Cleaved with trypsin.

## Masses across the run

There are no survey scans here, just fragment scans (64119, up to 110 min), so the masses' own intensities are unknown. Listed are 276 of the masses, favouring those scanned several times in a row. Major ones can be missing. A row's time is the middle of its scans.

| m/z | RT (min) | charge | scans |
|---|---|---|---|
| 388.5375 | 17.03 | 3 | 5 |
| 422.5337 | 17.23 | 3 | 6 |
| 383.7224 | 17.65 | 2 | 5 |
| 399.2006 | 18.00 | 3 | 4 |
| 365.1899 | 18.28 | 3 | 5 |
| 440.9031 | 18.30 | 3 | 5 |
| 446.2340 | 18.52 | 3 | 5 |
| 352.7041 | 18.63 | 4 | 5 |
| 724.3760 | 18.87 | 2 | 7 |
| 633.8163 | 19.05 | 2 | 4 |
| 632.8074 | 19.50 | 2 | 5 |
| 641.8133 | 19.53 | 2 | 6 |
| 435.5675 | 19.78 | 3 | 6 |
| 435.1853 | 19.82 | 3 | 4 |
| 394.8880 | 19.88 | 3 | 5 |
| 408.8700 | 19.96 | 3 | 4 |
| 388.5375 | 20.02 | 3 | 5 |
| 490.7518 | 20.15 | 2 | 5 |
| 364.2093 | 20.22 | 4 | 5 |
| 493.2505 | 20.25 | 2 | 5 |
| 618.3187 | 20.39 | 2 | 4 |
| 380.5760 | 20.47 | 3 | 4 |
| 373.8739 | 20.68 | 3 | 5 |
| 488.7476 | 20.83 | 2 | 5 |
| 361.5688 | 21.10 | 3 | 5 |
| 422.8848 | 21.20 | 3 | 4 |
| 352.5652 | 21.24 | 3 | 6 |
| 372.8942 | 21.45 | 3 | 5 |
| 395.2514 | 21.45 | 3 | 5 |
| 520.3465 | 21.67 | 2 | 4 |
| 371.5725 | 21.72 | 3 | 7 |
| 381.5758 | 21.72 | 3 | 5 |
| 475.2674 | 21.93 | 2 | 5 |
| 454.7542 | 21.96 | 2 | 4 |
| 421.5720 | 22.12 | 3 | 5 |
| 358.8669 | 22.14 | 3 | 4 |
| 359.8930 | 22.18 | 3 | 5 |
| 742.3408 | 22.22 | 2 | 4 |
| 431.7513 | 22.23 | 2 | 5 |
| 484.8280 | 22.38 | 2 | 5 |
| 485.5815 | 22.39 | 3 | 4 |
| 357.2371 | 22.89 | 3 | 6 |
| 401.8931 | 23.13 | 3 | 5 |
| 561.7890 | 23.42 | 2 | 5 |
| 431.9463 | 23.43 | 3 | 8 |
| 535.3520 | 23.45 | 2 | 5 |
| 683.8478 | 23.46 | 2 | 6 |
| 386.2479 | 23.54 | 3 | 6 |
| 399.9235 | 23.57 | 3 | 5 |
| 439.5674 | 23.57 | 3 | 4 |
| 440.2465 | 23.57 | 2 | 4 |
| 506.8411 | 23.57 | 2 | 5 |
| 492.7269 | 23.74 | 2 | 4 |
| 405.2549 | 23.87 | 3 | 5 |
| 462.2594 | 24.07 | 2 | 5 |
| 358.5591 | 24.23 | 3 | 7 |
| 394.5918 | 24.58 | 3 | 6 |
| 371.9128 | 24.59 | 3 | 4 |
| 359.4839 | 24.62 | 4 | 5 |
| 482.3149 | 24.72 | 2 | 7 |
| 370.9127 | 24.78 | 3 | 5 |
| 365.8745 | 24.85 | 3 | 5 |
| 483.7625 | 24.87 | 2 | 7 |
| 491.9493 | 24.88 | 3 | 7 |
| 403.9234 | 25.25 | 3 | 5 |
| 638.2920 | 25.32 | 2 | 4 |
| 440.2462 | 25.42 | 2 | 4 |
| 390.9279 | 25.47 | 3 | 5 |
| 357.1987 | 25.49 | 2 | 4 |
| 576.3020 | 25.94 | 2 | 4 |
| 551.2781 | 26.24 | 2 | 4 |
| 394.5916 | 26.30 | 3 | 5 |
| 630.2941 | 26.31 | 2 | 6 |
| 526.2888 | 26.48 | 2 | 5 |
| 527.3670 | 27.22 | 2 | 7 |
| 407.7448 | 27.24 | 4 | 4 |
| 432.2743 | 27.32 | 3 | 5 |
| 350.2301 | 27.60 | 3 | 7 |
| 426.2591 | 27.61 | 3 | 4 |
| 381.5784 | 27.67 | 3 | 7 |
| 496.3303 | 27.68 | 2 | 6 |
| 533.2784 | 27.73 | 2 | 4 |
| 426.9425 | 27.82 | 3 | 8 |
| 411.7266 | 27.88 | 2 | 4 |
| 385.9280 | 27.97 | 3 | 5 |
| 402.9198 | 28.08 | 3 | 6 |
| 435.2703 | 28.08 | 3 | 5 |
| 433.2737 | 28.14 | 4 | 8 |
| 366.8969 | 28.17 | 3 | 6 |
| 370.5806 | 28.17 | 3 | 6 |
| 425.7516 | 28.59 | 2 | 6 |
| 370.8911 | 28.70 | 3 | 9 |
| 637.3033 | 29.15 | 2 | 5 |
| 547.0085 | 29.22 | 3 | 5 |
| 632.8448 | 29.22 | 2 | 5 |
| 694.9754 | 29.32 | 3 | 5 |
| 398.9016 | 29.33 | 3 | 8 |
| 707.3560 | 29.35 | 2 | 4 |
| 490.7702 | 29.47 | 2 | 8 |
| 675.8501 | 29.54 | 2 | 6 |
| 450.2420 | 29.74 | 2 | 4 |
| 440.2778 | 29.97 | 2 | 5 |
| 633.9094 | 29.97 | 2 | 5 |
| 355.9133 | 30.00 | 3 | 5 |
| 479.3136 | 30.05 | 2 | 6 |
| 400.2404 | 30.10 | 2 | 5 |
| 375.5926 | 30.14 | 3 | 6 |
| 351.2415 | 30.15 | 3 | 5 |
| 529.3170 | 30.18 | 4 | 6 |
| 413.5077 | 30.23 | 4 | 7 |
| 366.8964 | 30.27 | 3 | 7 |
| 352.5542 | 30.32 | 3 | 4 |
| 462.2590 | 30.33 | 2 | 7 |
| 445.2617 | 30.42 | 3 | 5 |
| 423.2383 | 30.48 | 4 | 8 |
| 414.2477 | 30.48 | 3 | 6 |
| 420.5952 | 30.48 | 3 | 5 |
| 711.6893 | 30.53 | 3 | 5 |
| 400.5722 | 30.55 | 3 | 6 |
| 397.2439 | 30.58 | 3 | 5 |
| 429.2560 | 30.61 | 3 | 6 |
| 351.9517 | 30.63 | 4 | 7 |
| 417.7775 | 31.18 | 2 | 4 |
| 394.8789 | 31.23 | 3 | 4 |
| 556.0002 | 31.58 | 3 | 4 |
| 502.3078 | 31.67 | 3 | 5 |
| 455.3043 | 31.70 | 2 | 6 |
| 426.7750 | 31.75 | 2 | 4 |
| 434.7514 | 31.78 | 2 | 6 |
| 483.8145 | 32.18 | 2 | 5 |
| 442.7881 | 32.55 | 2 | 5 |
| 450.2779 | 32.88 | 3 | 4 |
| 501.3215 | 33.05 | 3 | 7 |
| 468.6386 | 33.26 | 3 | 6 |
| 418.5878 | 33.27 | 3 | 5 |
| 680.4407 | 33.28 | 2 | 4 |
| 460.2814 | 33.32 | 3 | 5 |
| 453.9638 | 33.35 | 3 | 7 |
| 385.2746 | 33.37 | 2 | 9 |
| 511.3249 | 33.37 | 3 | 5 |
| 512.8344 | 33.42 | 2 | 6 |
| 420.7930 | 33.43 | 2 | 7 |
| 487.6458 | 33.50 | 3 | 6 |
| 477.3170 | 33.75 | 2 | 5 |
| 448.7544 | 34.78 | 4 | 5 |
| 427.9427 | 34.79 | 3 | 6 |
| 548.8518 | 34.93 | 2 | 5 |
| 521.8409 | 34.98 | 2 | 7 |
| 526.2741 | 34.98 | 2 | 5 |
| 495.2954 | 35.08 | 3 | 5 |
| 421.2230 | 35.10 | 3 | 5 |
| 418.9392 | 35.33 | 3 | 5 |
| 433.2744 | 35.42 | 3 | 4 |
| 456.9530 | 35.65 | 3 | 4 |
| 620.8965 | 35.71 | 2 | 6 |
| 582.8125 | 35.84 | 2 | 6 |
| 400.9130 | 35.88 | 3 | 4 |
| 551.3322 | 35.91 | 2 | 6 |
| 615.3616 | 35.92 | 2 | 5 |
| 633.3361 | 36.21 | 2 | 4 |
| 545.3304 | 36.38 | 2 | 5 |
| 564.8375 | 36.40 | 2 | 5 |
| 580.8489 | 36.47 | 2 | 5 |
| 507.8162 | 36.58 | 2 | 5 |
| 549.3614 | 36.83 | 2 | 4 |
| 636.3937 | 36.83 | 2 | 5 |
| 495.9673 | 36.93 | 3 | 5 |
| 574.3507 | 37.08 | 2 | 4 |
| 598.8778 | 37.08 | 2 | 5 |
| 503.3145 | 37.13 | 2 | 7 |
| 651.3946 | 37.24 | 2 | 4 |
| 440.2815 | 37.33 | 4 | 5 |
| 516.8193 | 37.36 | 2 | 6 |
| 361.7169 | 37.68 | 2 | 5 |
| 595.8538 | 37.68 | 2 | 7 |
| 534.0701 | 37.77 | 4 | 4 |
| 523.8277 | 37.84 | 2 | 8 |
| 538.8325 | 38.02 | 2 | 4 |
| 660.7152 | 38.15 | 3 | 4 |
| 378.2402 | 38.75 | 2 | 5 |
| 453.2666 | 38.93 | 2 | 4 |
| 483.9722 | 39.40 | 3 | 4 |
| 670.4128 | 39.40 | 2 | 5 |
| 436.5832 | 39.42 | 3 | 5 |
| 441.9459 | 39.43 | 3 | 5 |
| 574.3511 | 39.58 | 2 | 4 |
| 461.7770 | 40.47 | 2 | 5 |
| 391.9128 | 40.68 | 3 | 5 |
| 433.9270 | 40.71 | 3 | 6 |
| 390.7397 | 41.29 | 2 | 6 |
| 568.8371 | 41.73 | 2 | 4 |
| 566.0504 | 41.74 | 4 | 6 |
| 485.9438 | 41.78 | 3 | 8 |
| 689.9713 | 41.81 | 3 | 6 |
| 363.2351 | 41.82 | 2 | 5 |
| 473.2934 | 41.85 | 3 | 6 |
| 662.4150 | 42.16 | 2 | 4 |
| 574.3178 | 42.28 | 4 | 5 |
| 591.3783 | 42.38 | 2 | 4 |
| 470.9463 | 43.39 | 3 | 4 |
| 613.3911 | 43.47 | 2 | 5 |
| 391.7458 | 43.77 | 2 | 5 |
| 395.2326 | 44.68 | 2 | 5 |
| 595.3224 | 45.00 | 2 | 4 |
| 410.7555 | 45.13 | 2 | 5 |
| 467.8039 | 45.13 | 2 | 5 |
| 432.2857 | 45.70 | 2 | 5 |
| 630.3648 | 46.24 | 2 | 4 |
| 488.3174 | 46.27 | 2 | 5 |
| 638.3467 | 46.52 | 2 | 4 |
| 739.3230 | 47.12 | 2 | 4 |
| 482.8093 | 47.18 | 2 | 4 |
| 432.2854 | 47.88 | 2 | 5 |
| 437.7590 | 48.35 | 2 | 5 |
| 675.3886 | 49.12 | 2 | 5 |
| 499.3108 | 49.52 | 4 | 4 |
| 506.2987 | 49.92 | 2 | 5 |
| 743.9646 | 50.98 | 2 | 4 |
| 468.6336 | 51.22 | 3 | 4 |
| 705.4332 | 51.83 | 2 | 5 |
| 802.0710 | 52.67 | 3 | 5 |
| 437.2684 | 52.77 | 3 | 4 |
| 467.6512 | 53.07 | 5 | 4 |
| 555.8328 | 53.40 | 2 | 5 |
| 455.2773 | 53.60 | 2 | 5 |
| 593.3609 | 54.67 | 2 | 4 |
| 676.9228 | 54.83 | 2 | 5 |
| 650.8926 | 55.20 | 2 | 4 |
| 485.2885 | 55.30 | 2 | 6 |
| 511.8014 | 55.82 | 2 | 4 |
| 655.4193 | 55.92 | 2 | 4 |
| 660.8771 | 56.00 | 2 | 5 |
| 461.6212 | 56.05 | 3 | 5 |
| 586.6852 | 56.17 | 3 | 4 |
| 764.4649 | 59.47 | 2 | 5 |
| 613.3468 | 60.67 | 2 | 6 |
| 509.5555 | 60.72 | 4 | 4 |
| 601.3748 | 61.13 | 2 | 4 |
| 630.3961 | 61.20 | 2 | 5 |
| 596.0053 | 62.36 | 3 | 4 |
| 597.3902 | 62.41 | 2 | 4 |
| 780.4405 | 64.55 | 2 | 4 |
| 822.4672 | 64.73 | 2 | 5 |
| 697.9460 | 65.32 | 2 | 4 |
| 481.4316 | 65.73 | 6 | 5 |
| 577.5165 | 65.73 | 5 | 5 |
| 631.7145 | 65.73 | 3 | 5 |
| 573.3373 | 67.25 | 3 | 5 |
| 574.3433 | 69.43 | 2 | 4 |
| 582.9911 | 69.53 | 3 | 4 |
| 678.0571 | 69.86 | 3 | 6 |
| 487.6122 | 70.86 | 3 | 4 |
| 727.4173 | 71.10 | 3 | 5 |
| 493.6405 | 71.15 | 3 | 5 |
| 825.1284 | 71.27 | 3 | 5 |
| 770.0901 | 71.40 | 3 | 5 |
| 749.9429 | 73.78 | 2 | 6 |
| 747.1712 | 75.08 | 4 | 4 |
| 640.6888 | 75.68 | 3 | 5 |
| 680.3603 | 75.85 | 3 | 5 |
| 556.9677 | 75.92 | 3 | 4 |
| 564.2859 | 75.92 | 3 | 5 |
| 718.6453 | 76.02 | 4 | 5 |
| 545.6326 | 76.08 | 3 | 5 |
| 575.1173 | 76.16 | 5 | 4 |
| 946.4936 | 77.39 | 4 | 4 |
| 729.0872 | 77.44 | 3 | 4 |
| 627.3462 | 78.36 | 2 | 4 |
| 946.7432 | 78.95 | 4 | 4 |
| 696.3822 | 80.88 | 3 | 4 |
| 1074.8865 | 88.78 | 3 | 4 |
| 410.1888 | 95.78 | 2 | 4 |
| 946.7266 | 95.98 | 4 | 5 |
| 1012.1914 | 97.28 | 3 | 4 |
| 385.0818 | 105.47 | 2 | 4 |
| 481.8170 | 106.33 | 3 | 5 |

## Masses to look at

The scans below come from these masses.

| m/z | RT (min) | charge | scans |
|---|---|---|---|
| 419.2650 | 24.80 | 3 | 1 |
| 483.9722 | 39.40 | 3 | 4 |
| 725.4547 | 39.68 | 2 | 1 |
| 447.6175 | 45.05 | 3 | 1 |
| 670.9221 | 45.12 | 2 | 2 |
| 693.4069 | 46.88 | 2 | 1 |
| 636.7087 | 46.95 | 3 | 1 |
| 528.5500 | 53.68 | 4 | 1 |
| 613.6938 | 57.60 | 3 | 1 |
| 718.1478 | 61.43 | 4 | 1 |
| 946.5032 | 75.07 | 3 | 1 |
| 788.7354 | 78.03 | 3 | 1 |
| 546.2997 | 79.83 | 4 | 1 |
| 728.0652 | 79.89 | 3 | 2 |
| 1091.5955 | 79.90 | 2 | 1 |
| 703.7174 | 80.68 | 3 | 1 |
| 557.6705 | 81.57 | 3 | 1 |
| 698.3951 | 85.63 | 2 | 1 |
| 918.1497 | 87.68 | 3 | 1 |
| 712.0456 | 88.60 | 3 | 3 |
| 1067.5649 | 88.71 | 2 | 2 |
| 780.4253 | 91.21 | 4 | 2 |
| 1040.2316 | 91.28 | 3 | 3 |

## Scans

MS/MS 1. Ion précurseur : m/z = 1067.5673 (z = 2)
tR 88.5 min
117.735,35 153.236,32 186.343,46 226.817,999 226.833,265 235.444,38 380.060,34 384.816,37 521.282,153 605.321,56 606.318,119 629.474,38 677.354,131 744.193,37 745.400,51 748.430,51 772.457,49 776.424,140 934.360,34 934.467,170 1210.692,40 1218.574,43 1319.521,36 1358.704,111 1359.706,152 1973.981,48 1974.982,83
Putative peptide: [TMTpro]-WDAVPVLDAGGLDAFQR
Est. probability: 0.90
Assignments:
y4+: 521.282
y9+: 934.467
y13+: 1358.704
b2+: 606.318
b3+: 677.354
b4+: 776.424
a4+: 748.430
y13+ iso1: 1359.706

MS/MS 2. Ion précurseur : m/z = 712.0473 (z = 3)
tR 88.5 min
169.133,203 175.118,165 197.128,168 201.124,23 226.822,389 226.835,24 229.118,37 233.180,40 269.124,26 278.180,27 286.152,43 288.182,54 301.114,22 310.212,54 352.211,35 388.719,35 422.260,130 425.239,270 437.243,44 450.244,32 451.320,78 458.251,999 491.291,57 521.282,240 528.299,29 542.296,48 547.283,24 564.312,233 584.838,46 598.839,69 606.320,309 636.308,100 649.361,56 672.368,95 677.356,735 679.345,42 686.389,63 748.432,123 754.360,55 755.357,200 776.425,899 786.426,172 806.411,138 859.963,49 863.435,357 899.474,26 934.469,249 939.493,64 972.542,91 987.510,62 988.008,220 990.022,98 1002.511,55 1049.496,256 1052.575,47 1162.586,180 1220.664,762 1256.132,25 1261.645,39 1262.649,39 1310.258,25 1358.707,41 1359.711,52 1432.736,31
Same neutral mass as scan 1, in a different charge state and at about the same time. Recurring here: that scan's b2+, b3+, b4+, y4+, y9+ and y13+.
Putative peptide: [TMTpro]-WDAVPVLDAGGLDAFQR
Est. probability: 0.99
Assignments:
y1+: 175.118
y3+: 450.244
y4+: 521.282
y5+: 636.308
y7+: 806.411
y8+: 863.435
y9+: 934.469
y10+: 1049.496
y11+: 1162.586
y12+: 1261.645
y13+: 1358.707
b1+: 491.291
b2+: 606.320
b3+: 677.356
b4+: 776.425
b6+: 972.542
y2-NH3+: 286.152
a3+: 649.361
a4+: 748.432
internal VP-CO: 169.133
internal VP: 197.128
internal LD-CO: 201.124
internal LD: 229.118
internal DAGG: 301.114
internal PVL: 310.212
internal PVLD: 425.239
y12+ iso1: 1262.649
y13+ iso1: 1359.711

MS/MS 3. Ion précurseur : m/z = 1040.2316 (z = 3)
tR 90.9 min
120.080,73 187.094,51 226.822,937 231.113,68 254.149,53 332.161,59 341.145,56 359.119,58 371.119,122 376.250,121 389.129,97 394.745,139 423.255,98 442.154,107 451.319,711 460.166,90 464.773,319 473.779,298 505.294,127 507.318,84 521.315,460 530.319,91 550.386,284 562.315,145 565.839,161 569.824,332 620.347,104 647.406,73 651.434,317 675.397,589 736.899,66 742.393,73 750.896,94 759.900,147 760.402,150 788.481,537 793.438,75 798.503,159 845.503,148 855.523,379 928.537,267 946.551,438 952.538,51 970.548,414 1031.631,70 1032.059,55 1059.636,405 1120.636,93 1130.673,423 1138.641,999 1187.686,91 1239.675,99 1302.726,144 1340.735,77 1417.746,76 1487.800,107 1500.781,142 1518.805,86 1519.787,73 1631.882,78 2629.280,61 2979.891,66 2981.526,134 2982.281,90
Putative peptide: [TMTpro]-AEGILGTIAGDDTIFTTPAN[Deamidated]GFTVK[TMTpro]
Est. probability: 0.99
Assignments:
y1+: 451.319
y2+: 550.386
y3+: 651.434
y4+: 798.503
y5+: 855.523
y6+: 970.548
y8+: 1138.641
y8++: 569.824
y9++: 620.347
y10+: 1340.735
y11+: 1487.800
b1+: 376.250
b2+: 505.294
b3+: 562.315
b4+: 675.397
b5+: 788.481
b6+: 845.503
b7+: 946.551
b8+: 1059.636
b9+: 1130.673
b10+: 1187.686
b11+: 1302.726
b12+: 1417.746
b13+: 1518.805
b14+: 1631.882
y6-H2O+: 952.538
y8-H2O+: 1120.636
b7-H2O+: 928.537
b13-H2O+: 1500.781
a4+: 647.406
internal PAN[Deamidated]G: 341.145
internal AGDD: 359.119
internal GDDT: 389.129
imm F: 120.080

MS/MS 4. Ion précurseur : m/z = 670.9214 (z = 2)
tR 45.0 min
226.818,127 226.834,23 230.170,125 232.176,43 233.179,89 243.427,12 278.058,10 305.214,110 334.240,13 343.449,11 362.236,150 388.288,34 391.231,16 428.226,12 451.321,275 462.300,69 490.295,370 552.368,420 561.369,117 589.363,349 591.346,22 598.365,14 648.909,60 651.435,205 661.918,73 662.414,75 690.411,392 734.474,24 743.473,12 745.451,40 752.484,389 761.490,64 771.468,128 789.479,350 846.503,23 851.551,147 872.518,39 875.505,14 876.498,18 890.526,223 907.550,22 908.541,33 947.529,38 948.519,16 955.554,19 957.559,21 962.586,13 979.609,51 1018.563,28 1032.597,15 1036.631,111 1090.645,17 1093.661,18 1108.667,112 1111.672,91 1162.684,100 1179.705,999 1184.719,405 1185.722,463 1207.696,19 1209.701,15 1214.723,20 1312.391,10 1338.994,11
Putative peptide: [TMTpro]-GQVTVTK[TMTpro]
Est. probability: 0.99
Assignments:
y1+: 451.321
y2+: 552.368
y3+: 651.435
y4+: 752.484
y5+: 851.551
y6+: 979.609
b1+: 362.236
b2+: 490.295
b3+: 589.363
b4+: 690.411
b5+: 789.479
b6+: 890.526
y4-H2O+: 734.474
y6-NH3+: 962.586
b5-H2O+: 771.468
b6-H2O+: 872.518
a1+: 334.240
a2+: 462.300
a3+: 561.369
parent-H2O++: 661.918
parent-NH3++: 662.414
whole tag: 305.214

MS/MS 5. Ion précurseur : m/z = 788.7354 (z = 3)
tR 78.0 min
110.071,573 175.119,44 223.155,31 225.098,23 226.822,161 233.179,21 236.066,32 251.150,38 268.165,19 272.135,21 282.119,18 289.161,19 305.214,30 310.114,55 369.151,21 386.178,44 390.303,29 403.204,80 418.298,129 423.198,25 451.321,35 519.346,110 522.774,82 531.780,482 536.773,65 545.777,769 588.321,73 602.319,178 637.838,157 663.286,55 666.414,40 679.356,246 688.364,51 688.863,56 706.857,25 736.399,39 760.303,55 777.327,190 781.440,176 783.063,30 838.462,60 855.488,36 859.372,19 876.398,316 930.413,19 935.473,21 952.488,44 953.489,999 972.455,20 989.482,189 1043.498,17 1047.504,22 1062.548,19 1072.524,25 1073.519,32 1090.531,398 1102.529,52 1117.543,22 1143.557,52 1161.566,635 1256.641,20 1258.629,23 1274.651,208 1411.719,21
Putative peptide: [TMTpro]-LTFDGDHLATIVNMENNR
Est. probability: 0.99
Assignments:
y1+: 175.119
y2+: 289.161
y3+: 403.204
y5+: 663.286
y6+: 777.327
y7+: 876.398
y8+: 989.482
y10+: 1161.566
y12+: 1411.719
b1+: 418.298
b2+: 519.346
b3+: 666.414
b4+: 781.440
b5+: 838.462
b6+: 953.489
b7++: 545.777
b8++: 602.319
b9++: 637.838
b10++: 688.364
y2-NH3+: 272.135
y3-NH3+: 386.178
y6-NH3+: 760.303
y7-NH3+: 859.372
y8-NH3+: 972.455
y10-H2O+: 1143.557
b6-H2O+: 935.473
b7-H2O++: 536.773
b10-H2O++: 679.356
a1+: 390.303
parent-NH3+++: 783.063
internal HL-CO: 223.155
internal HL: 251.150
internal GDH: 310.114
internal GDHL: 423.198
imm H: 110.071
whole tag: 305.214
b10++ iso1: 688.863

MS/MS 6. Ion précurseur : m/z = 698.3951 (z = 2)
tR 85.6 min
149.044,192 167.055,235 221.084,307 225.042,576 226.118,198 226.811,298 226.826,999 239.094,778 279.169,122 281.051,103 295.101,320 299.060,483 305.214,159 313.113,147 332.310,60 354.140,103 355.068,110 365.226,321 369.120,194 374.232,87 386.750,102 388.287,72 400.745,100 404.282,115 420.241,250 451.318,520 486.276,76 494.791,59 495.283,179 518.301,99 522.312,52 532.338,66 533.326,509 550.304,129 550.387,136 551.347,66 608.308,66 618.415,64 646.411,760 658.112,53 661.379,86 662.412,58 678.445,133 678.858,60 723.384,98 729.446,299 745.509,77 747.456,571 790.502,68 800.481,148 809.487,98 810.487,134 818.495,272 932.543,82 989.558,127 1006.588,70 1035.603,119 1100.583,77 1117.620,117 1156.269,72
Putative peptide: [TMTpro]-DLLTANGQIF
Est. probability: 0.99
Assignments:
y2+: 279.169
b1+: 420.241
b2+: 533.326
b3+: 646.411
b4+: 747.456
b5+: 818.495
b6+: 932.543
b7+: 989.558
b8+: 1117.620
b4-H2O+: 729.446
b5-H2O+: 800.481
b8-NH3+: 1100.583
a3+: 618.415
a5+: 790.502
whole tag: 305.214

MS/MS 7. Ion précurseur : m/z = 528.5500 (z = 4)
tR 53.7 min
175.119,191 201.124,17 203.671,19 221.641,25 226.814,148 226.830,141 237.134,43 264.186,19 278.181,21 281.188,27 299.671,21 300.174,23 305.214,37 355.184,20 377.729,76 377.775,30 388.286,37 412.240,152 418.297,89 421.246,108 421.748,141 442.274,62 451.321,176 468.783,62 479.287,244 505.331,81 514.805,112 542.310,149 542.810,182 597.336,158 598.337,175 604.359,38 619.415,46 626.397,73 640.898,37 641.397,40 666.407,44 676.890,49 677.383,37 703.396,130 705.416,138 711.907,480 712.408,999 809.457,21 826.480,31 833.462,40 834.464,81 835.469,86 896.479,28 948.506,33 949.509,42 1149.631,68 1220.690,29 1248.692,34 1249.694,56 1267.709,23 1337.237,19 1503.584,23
Putative peptide: [TMTpro]-HLAQSIEYAQSQK[TMTpro]
Est. probability: 0.99
Assignments:
y1+: 451.321
y3+: 666.407
y12++: 835.469
b1+: 442.274
b1++: 221.641
b2++: 278.181
b3+: 626.397
b4++: 377.729
b5++: 421.246
b7++: 542.310
b5-H2O++: 412.240
b6-H2O++: 468.783
whole tag: 305.214
b7++ iso1: 542.810

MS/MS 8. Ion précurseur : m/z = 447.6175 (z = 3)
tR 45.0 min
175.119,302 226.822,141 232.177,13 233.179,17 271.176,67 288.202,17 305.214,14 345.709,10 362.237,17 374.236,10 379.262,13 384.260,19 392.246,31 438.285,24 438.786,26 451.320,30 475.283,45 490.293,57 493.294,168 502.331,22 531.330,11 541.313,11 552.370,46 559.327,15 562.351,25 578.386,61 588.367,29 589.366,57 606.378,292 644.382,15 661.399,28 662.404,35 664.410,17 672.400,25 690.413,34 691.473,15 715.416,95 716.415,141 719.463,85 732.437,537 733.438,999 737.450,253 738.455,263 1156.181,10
Same neutral mass as scan 4, in a different charge state and at about the same time. Shared peaks include scan 4's b1+, b2+, b3+, b4+, y1+ and y2+.
Putative peptide: [TMTpro]-GQVTVTK[TMTpro]
Est. probability: 0.90
Assignments:
y1+: 451.320
y2+: 552.370
b1+: 362.237
b2+: 490.293
b3+: 589.366
b4+: 690.413
b4-H2O+: 672.400
whole tag: 305.214

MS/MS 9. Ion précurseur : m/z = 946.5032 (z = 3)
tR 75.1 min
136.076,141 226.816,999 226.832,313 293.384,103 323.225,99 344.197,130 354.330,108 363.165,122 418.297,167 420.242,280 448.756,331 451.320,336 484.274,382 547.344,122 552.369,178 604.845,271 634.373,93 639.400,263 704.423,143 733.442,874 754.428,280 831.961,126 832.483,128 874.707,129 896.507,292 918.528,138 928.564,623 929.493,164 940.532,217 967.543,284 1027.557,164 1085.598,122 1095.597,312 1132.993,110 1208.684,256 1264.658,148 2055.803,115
Putative peptide: [TMTpro]-N[Deamidated]TLVYAQLMQTQNSSVDSTK[TMTpro]
Est. probability: 0.99
Assignments:
y1+: 451.320
y2+: 552.369
y3+: 639.400
y4+: 754.428
y6+: 940.532
y7+: 1027.557
b1+: 420.242
b3+: 634.373
b4+: 733.442
b5+: 896.507
b6+: 967.543
b7+: 1095.597
b8+: 1208.684
internal YAQ: 363.165
imm Y: 136.076

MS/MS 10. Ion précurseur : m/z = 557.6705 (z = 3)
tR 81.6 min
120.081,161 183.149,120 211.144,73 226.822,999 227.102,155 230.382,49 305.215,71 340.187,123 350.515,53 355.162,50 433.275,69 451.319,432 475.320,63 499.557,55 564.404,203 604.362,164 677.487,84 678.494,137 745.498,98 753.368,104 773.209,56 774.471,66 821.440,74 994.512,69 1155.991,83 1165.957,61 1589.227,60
Putative peptide: [TMTpro]-AVEFQDILK[TMTpro]
Est. probability: 0.99
Assignments:
y1+: 451.319
y2+: 564.404
y3+: 677.487
b2+: 475.320
b3+: 604.362
b6+: 994.512
imm F: 120.081
whole tag: 305.215

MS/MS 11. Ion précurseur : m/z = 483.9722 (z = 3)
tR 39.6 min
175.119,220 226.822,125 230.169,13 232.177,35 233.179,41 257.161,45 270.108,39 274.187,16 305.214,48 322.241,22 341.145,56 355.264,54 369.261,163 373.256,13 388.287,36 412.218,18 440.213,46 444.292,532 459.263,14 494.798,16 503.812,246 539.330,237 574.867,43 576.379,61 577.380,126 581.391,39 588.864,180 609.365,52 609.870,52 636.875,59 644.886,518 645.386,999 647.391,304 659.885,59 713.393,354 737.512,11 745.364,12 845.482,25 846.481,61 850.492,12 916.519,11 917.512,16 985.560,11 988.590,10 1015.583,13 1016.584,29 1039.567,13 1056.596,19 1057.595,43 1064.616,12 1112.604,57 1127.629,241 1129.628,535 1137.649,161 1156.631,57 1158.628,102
Putative peptide: [TMTpro]-K[TMTpro]PGDAVVR
Est. probability: 0.99
Assignments:
y1+: 175.119
y2+: 274.187
y3+: 373.256
y4+: 444.292
y7+: 713.393
b1+: 737.512
b1++: 369.261
b4++: 503.812
b5++: 539.330
b6++: 588.864
y2-NH3+: 257.161
internal PGD: 270.108
internal PGDA: 341.145
internal PGDAV: 440.213
whole tag: 305.214

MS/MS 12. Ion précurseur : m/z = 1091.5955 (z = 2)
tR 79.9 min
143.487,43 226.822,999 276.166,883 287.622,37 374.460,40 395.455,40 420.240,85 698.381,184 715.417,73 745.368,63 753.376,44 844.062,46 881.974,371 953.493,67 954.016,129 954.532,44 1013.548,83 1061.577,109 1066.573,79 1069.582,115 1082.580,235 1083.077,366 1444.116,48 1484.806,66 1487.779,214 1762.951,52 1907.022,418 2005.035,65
Putative peptide: [TMTpro]-DFGESLLVYRPPIDTR
Est. probability: 0.90
Assignments:
y2+: 276.166
y6+: 698.381
y12++: 715.417
y15+: 1762.951
y15++: 881.974
b1+: 420.240
b4+: 753.376
b6+: 953.493
b7+: 1066.573
b10+: 1484.806
b14+: 1907.022
b14++: 954.016
parent-H2O++: 1082.580
parent-NH3++: 1083.077

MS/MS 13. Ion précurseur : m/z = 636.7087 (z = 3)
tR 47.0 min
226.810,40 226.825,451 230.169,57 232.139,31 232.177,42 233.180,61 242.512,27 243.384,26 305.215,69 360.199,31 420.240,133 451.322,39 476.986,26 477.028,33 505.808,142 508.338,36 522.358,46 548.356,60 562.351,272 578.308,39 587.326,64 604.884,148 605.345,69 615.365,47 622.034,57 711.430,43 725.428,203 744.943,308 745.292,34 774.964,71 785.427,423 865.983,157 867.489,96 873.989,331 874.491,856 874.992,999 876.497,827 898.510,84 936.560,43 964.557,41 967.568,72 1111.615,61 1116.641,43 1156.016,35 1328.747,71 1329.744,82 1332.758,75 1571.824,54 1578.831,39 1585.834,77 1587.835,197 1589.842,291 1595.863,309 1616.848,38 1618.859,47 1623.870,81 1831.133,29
Putative peptide: [TMTpro]-DGTK[TMTpro]LPTGAVQGR
Est. probability: 0.99
Assignments:
y2+: 232.139
y3+: 360.199
y6+: 587.326
y8+: 785.427
y9+: 898.510
y12++: 744.943
b1+: 420.240
b3+: 578.308
b4++: 505.808
b5++: 562.351
b9++: 725.428
b10++: 774.964
whole tag: 305.215

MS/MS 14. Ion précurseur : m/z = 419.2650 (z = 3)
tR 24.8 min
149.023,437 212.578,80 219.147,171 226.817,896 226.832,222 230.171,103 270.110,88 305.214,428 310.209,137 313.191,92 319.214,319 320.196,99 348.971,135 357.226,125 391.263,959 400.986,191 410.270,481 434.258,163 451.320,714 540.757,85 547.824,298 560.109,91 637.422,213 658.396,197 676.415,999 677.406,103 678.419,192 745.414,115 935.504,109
Putative peptide: none found

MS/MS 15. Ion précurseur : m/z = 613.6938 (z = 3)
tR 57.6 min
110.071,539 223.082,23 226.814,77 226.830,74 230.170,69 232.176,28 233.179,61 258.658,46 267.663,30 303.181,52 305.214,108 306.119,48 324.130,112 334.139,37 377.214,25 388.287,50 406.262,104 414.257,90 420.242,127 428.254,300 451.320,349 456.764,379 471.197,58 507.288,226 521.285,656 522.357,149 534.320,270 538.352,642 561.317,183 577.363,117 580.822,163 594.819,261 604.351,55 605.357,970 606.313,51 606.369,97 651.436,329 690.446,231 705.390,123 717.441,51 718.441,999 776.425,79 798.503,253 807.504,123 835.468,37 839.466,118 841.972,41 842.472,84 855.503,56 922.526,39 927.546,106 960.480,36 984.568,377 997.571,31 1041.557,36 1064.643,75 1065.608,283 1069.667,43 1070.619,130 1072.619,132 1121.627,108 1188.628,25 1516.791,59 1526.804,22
Putative peptide: [TMTpro]-TQAIHGEFLSK[TMTpro]
Est. probability: 0.99
Assignments:
y1+: 451.320
y2+: 538.352
y3+: 651.436
y4+: 798.503
y5+: 927.546
y6+: 984.568
y7+: 1121.627
y7++: 561.317
b1+: 406.262
b2+: 534.320
b3+: 605.357
b4+: 718.441
b5+: 855.503
b5++: 428.254
b6++: 456.764
b7+: 1041.557
b7++: 521.285
b8+: 1188.628
b8++: 594.819
a3+: 577.363
a4+: 690.446
internal HGE-H2O: 306.119
internal HGE: 324.130
internal GEF: 334.139
internal HGEF: 471.197
imm H: 110.071
whole tag: 305.214

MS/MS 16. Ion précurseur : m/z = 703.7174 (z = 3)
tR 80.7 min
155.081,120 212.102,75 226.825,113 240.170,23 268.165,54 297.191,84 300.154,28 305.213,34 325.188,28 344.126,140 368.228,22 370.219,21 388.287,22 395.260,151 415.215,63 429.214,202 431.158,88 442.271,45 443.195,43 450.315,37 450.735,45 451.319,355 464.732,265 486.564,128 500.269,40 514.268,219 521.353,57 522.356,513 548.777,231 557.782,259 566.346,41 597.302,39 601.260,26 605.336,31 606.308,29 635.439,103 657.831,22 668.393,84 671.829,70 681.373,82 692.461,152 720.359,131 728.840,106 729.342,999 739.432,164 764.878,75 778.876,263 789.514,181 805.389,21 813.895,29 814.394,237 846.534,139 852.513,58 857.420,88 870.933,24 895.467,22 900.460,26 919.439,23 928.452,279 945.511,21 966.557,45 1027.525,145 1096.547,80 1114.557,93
Putative peptide: [TMTpro]-VTYALNFTDVDDK[TMTpro]
Est. probability: 0.90
Assignments:
y1+: 451.319
y2+: 566.346
y3+: 681.373
y5+: 895.467
b3+: 668.393
b4+: 739.432
b5+: 852.513
b6+: 966.557
whole tag: 305.213
Probable second peptide in the scan: [TMTpro]-HYDHAVSPMDVALDIGPGLAK[TMTpro] (4+), giving y2+ 522.356, b2+ 605.336, y3+ 635.439, y4+ 692.461, b3+ 720.359, y5+ 789.514, y6+ 846.534, b4+ 857.420, b5+ 928.452, b6+ 1027.525, b7+ 1114.557

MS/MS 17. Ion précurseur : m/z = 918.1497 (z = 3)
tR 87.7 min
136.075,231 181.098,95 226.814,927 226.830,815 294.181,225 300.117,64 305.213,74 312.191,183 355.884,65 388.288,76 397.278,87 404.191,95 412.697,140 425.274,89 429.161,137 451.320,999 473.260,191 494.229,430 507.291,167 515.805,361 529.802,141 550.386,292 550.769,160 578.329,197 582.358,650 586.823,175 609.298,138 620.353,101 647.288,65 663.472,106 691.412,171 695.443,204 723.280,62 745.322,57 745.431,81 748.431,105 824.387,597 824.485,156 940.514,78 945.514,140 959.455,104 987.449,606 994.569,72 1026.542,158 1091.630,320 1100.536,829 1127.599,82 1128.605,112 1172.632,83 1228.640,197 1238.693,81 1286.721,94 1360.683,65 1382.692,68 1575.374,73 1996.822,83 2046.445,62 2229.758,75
Putative peptide: [TMTpro]-SGC[Carbamidomethyl]TNYLPTLITTSDELMK[TMTpro]
Est. probability: 0.99
Assignments:
y1+: 451.320
y2+: 582.358
y3+: 695.443
y4+: 824.485
y6+: 1026.542
y7+: 1127.599
y8+: 1228.640
b3+: 609.298
b5+: 824.387
b6+: 987.449
b7+: 1100.536
a6+: 959.455
internal LPT-H2O: 294.181
internal LPT: 312.191
internal LPTL: 425.274
imm Y: 136.075
whole tag: 305.213
y7+ iso1: 1128.605

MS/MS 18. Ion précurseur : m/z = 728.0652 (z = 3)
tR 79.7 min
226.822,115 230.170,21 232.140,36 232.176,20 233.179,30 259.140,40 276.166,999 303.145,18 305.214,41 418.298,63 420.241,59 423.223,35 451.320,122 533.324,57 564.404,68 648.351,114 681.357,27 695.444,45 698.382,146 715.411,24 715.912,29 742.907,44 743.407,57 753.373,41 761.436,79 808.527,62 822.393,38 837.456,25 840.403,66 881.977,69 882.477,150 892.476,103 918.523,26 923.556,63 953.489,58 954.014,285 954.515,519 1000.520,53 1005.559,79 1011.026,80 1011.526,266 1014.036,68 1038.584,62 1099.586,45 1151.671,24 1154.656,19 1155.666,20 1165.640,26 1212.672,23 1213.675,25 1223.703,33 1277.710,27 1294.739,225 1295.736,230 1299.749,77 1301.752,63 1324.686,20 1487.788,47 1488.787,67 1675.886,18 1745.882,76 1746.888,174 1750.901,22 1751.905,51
Same neutral mass as scan 12, in a different charge state and at about the same time. The peaks in common include scan 12's b1+, b4+, b6+, b14++, y2+, y6+, y12++ and y15++.
Putative peptide: [TMTpro]-DFGESLLVYRPPIDTR
Est. probability: 0.90
Assignments:
y2+: 276.166
y6+: 698.382
y12++: 715.411
y15++: 881.977
b1+: 420.241
b4+: 753.373
b5+: 840.403
b6+: 953.489
b8+: 1165.640
b10++: 742.907
b14++: 954.014
y2-NH3+: 259.140
y6-NH3+: 681.357
y7-NH3+: 837.456
y8-NH3+: 1000.520
y9-NH3+: 1099.586
y10-NH3+: 1212.672
b5-H2O+: 822.393
internal PPID: 423.223
whole tag: 305.214
y12++ iso1: 715.912
b10++ iso1: 743.407
b14++ iso1: 954.515
y10-NH3+ iso1: 1213.675

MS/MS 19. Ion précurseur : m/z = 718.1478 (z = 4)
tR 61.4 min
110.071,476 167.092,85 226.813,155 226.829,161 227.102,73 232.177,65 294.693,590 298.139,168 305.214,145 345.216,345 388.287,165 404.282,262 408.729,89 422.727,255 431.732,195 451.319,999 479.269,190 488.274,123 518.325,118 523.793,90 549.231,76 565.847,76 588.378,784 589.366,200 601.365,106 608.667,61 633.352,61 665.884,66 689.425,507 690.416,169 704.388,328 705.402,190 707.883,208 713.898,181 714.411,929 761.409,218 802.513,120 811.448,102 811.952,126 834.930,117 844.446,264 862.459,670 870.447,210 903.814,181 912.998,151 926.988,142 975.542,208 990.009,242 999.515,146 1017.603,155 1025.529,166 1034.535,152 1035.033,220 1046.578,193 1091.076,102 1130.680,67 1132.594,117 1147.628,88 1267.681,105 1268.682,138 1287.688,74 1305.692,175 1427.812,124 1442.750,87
Putative peptide: [TMTpro]-VNADGTLATTGHPEALGSALTHK[TMTpro]
Est. probability: 0.99
Assignments:
y1+: 451.319
y2+: 588.378
y2++: 294.693
y3+: 689.425
y3++: 345.216
y4+: 802.513
y7+: 1017.603
y8+: 1130.680
y8++: 565.847
y9++: 601.365
y10++: 665.884
y11+: 1427.812
y11++: 714.411
y13++: 811.448
y15+++: 608.667
b1+: 404.282
b2+: 518.325
b3+: 589.366
b4+: 704.388
b5+: 761.409
b6+: 862.459
b7+: 975.542
b8+: 1046.578
b9+: 1147.628
b11+: 1305.692
b12+: 1442.750
b14++: 834.930
b15++: 870.447
b16++: 926.988
b19++: 1034.535
b20++: 1091.076
y11-H2O++: 705.402
b6-H2O+: 844.446
b11-H2O+: 1287.688
b18-H2O++: 990.009
b19-H2O++: 1025.529
b21-H2O++: 1132.594
internal PE: 227.102
internal PEA: 298.139
imm H: 110.071
whole tag: 305.214
y13++ iso1: 811.952
b19++ iso1: 1035.033

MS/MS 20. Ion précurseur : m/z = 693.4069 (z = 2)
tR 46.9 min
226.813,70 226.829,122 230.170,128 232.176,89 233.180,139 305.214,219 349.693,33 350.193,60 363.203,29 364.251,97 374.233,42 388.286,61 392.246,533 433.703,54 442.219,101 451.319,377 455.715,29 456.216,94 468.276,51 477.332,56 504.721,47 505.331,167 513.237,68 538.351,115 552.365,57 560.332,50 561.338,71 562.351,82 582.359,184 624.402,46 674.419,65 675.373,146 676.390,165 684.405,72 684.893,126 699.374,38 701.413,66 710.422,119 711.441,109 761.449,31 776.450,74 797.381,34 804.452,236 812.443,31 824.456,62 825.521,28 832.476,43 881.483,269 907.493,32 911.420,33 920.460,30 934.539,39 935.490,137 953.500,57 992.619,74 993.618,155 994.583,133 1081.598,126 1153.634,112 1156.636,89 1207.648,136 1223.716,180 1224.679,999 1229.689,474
Putative peptide: [TMTpro]-SIGNQMK[TMTpro]
Est. probability: 0.99
Assignments:
y1+: 451.319
y2+: 582.359
y3+: 710.422
y4+: 824.456
y5+: 881.483
b1+: 392.246
b2+: 505.331
b3+: 562.351
b4+: 676.390
b5+: 804.452
b6+: 935.490
a1+: 364.251
a2+: 477.332
a6+: 907.493
parent-H2O++: 684.405
parent-NH3++: 684.893
whole tag: 305.214

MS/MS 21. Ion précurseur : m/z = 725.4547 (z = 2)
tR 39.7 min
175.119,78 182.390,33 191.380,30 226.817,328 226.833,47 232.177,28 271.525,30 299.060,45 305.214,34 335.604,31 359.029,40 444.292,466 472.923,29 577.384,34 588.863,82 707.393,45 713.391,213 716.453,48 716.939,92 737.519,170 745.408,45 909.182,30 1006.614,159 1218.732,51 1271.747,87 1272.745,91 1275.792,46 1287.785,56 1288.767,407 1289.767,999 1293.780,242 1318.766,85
Same neutral mass as scan 11, in a different charge state and at about the same time. Recurring here: that scan's b1+, b6++, y1+, y4+ and y7+.
Putative peptide: [TMTpro]-K[TMTpro]PGDAVVR
Est. probability: 0.90
Assignments:
y1+: 175.119
y4+: 444.292
y7+: 713.391
b1+: 737.519
b4+: 1006.614
b6++: 588.863
b7+: 1275.792
parent-H2O++: 716.453
parent-NH3++: 716.939
whole tag: 305.214

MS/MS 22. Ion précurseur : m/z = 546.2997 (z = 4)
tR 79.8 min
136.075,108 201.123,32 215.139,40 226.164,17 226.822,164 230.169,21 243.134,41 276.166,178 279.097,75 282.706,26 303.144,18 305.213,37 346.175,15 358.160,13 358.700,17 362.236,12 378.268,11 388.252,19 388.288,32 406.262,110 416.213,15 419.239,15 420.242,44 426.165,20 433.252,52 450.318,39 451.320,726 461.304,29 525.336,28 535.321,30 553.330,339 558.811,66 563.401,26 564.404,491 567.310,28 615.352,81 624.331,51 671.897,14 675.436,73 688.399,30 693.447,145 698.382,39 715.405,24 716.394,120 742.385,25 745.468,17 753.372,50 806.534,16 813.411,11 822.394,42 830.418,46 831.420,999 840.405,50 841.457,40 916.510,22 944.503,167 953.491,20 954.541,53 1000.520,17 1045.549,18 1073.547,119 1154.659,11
Same neutral mass as scan 18, at another charge and at about the same time. The peaks in common include that scan's b1+, b4+, b5+, b6+, y2+, y6+ and y12++.
Putative peptide: [TMTpro]-DFGESLLVYRPPIDTR
Est. probability: 0.99
Assignments:
y2+: 276.166
y6+: 698.382
y9++: 558.811
y10++: 615.352
y11++: 671.897
y12++: 715.405
b1+: 420.242
b2+: 567.310
b3+: 624.331
b4+: 753.372
b5+: 840.405
b6+: 953.491
y8-NH3+: 1000.520
b5-H2O+: 822.394
imm Y: 136.075
whole tag: 305.213

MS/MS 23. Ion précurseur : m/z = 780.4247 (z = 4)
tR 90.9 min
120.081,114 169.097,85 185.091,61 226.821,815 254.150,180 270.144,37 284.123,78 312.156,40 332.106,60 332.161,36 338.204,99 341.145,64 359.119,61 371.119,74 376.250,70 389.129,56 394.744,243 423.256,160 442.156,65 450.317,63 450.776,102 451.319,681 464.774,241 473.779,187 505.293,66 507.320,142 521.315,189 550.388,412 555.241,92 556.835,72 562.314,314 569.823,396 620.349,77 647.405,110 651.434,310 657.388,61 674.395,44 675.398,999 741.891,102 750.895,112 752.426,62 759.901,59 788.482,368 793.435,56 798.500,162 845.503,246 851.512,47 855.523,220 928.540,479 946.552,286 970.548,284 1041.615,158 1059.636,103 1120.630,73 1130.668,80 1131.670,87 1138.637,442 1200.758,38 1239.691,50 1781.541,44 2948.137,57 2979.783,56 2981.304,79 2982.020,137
Same neutral mass as scan 3, in a different charge state and at about the same time. Shared peaks include scan 3's y2+, y3+, y4+, y5+, y6+, y8+, y8++ and y9++.
Putative peptide: [TMTpro]-AEGILGTIAGDDTIFTTPAN[Deamidated]GFTVK[TMTpro]
Est. probability: 0.99
Assignments:
y1+: 451.319
y2+: 550.388
y3+: 651.434
y4+: 798.500
y5+: 855.523
y6+: 970.548
y8+: 1138.637
y8++: 569.823
y9+: 1239.691
y9++: 620.349
b1+: 376.250
b2+: 505.293
b3+: 562.314
b4+: 675.398
b5+: 788.482
b6+: 845.503
b7+: 946.552
b8+: 1059.636
b9+: 1130.668
y8-H2O+: 1120.630
b4-H2O+: 657.388
b7-H2O+: 928.540
b8-H2O+: 1041.615
a4+: 647.405
internal PA: 169.097
internal TPA: 270.144
internal PAN[Deamidated]: 284.123
internal DDT: 332.106
internal PAN[Deamidated]G: 341.145
internal AGDD: 359.119
internal GDDT: 389.129
imm F: 120.081
b9+ iso1: 1131.670

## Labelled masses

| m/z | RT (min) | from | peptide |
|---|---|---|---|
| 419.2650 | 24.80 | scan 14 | not assigned |
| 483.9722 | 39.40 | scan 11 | [TMTpro]-K[TMTpro]PGDAVVR |
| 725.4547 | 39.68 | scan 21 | [TMTpro]-K[TMTpro]PGDAVVR |
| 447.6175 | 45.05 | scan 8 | [TMTpro]-GQVTVTK[TMTpro] |
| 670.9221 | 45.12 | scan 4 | [TMTpro]-GQVTVTK[TMTpro] |
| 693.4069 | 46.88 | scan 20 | [TMTpro]-SIGNQMK[TMTpro] |
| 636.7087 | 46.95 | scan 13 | [TMTpro]-DGTK[TMTpro]LPTGAVQGR |
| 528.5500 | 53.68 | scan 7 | [TMTpro]-HLAQSIEYAQSQK[TMTpro] |
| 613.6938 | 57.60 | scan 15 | [TMTpro]-TQAIHGEFLSK[TMTpro] |
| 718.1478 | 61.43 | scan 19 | [TMTpro]-VNADGTLATTGHPEALGSALTHK[TMTpro] |
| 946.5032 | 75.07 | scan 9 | [TMTpro]-N[Deamidated]TLVYAQLMQTQNSSVDSTK[TMTpro] |
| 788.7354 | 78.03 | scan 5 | [TMTpro]-LTFDGDHLATIVNMENNR |
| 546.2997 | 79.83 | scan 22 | [TMTpro]-DFGESLLVYRPPIDTR |
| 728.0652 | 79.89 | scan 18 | [TMTpro]-DFGESLLVYRPPIDTR |
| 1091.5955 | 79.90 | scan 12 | [TMTpro]-DFGESLLVYRPPIDTR |
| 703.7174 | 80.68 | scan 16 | [TMTpro]-VTYALNFTDVDDK[TMTpro] |
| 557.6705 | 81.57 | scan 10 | [TMTpro]-AVEFQDILK[TMTpro] |
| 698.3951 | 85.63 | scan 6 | [TMTpro]-DLLTANGQIF |
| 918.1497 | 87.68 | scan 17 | [TMTpro]-SGC[Carbamidomethyl]TNYLPTLITTSDELMK[TMTpro] |
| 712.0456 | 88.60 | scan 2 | [TMTpro]-WDAVPVLDAGGLDAFQR |
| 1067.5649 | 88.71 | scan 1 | [TMTpro]-WDAVPVLDAGGLDAFQR |
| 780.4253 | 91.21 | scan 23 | [TMTpro]-AEGILGTIAGDDTIFTTPAN[Deamidated]GFTVK[TMTpro] |
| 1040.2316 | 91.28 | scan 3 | [TMTpro]-AEGILGTIAGDDTIFTTPAN[Deamidated]GFTVK[TMTpro] |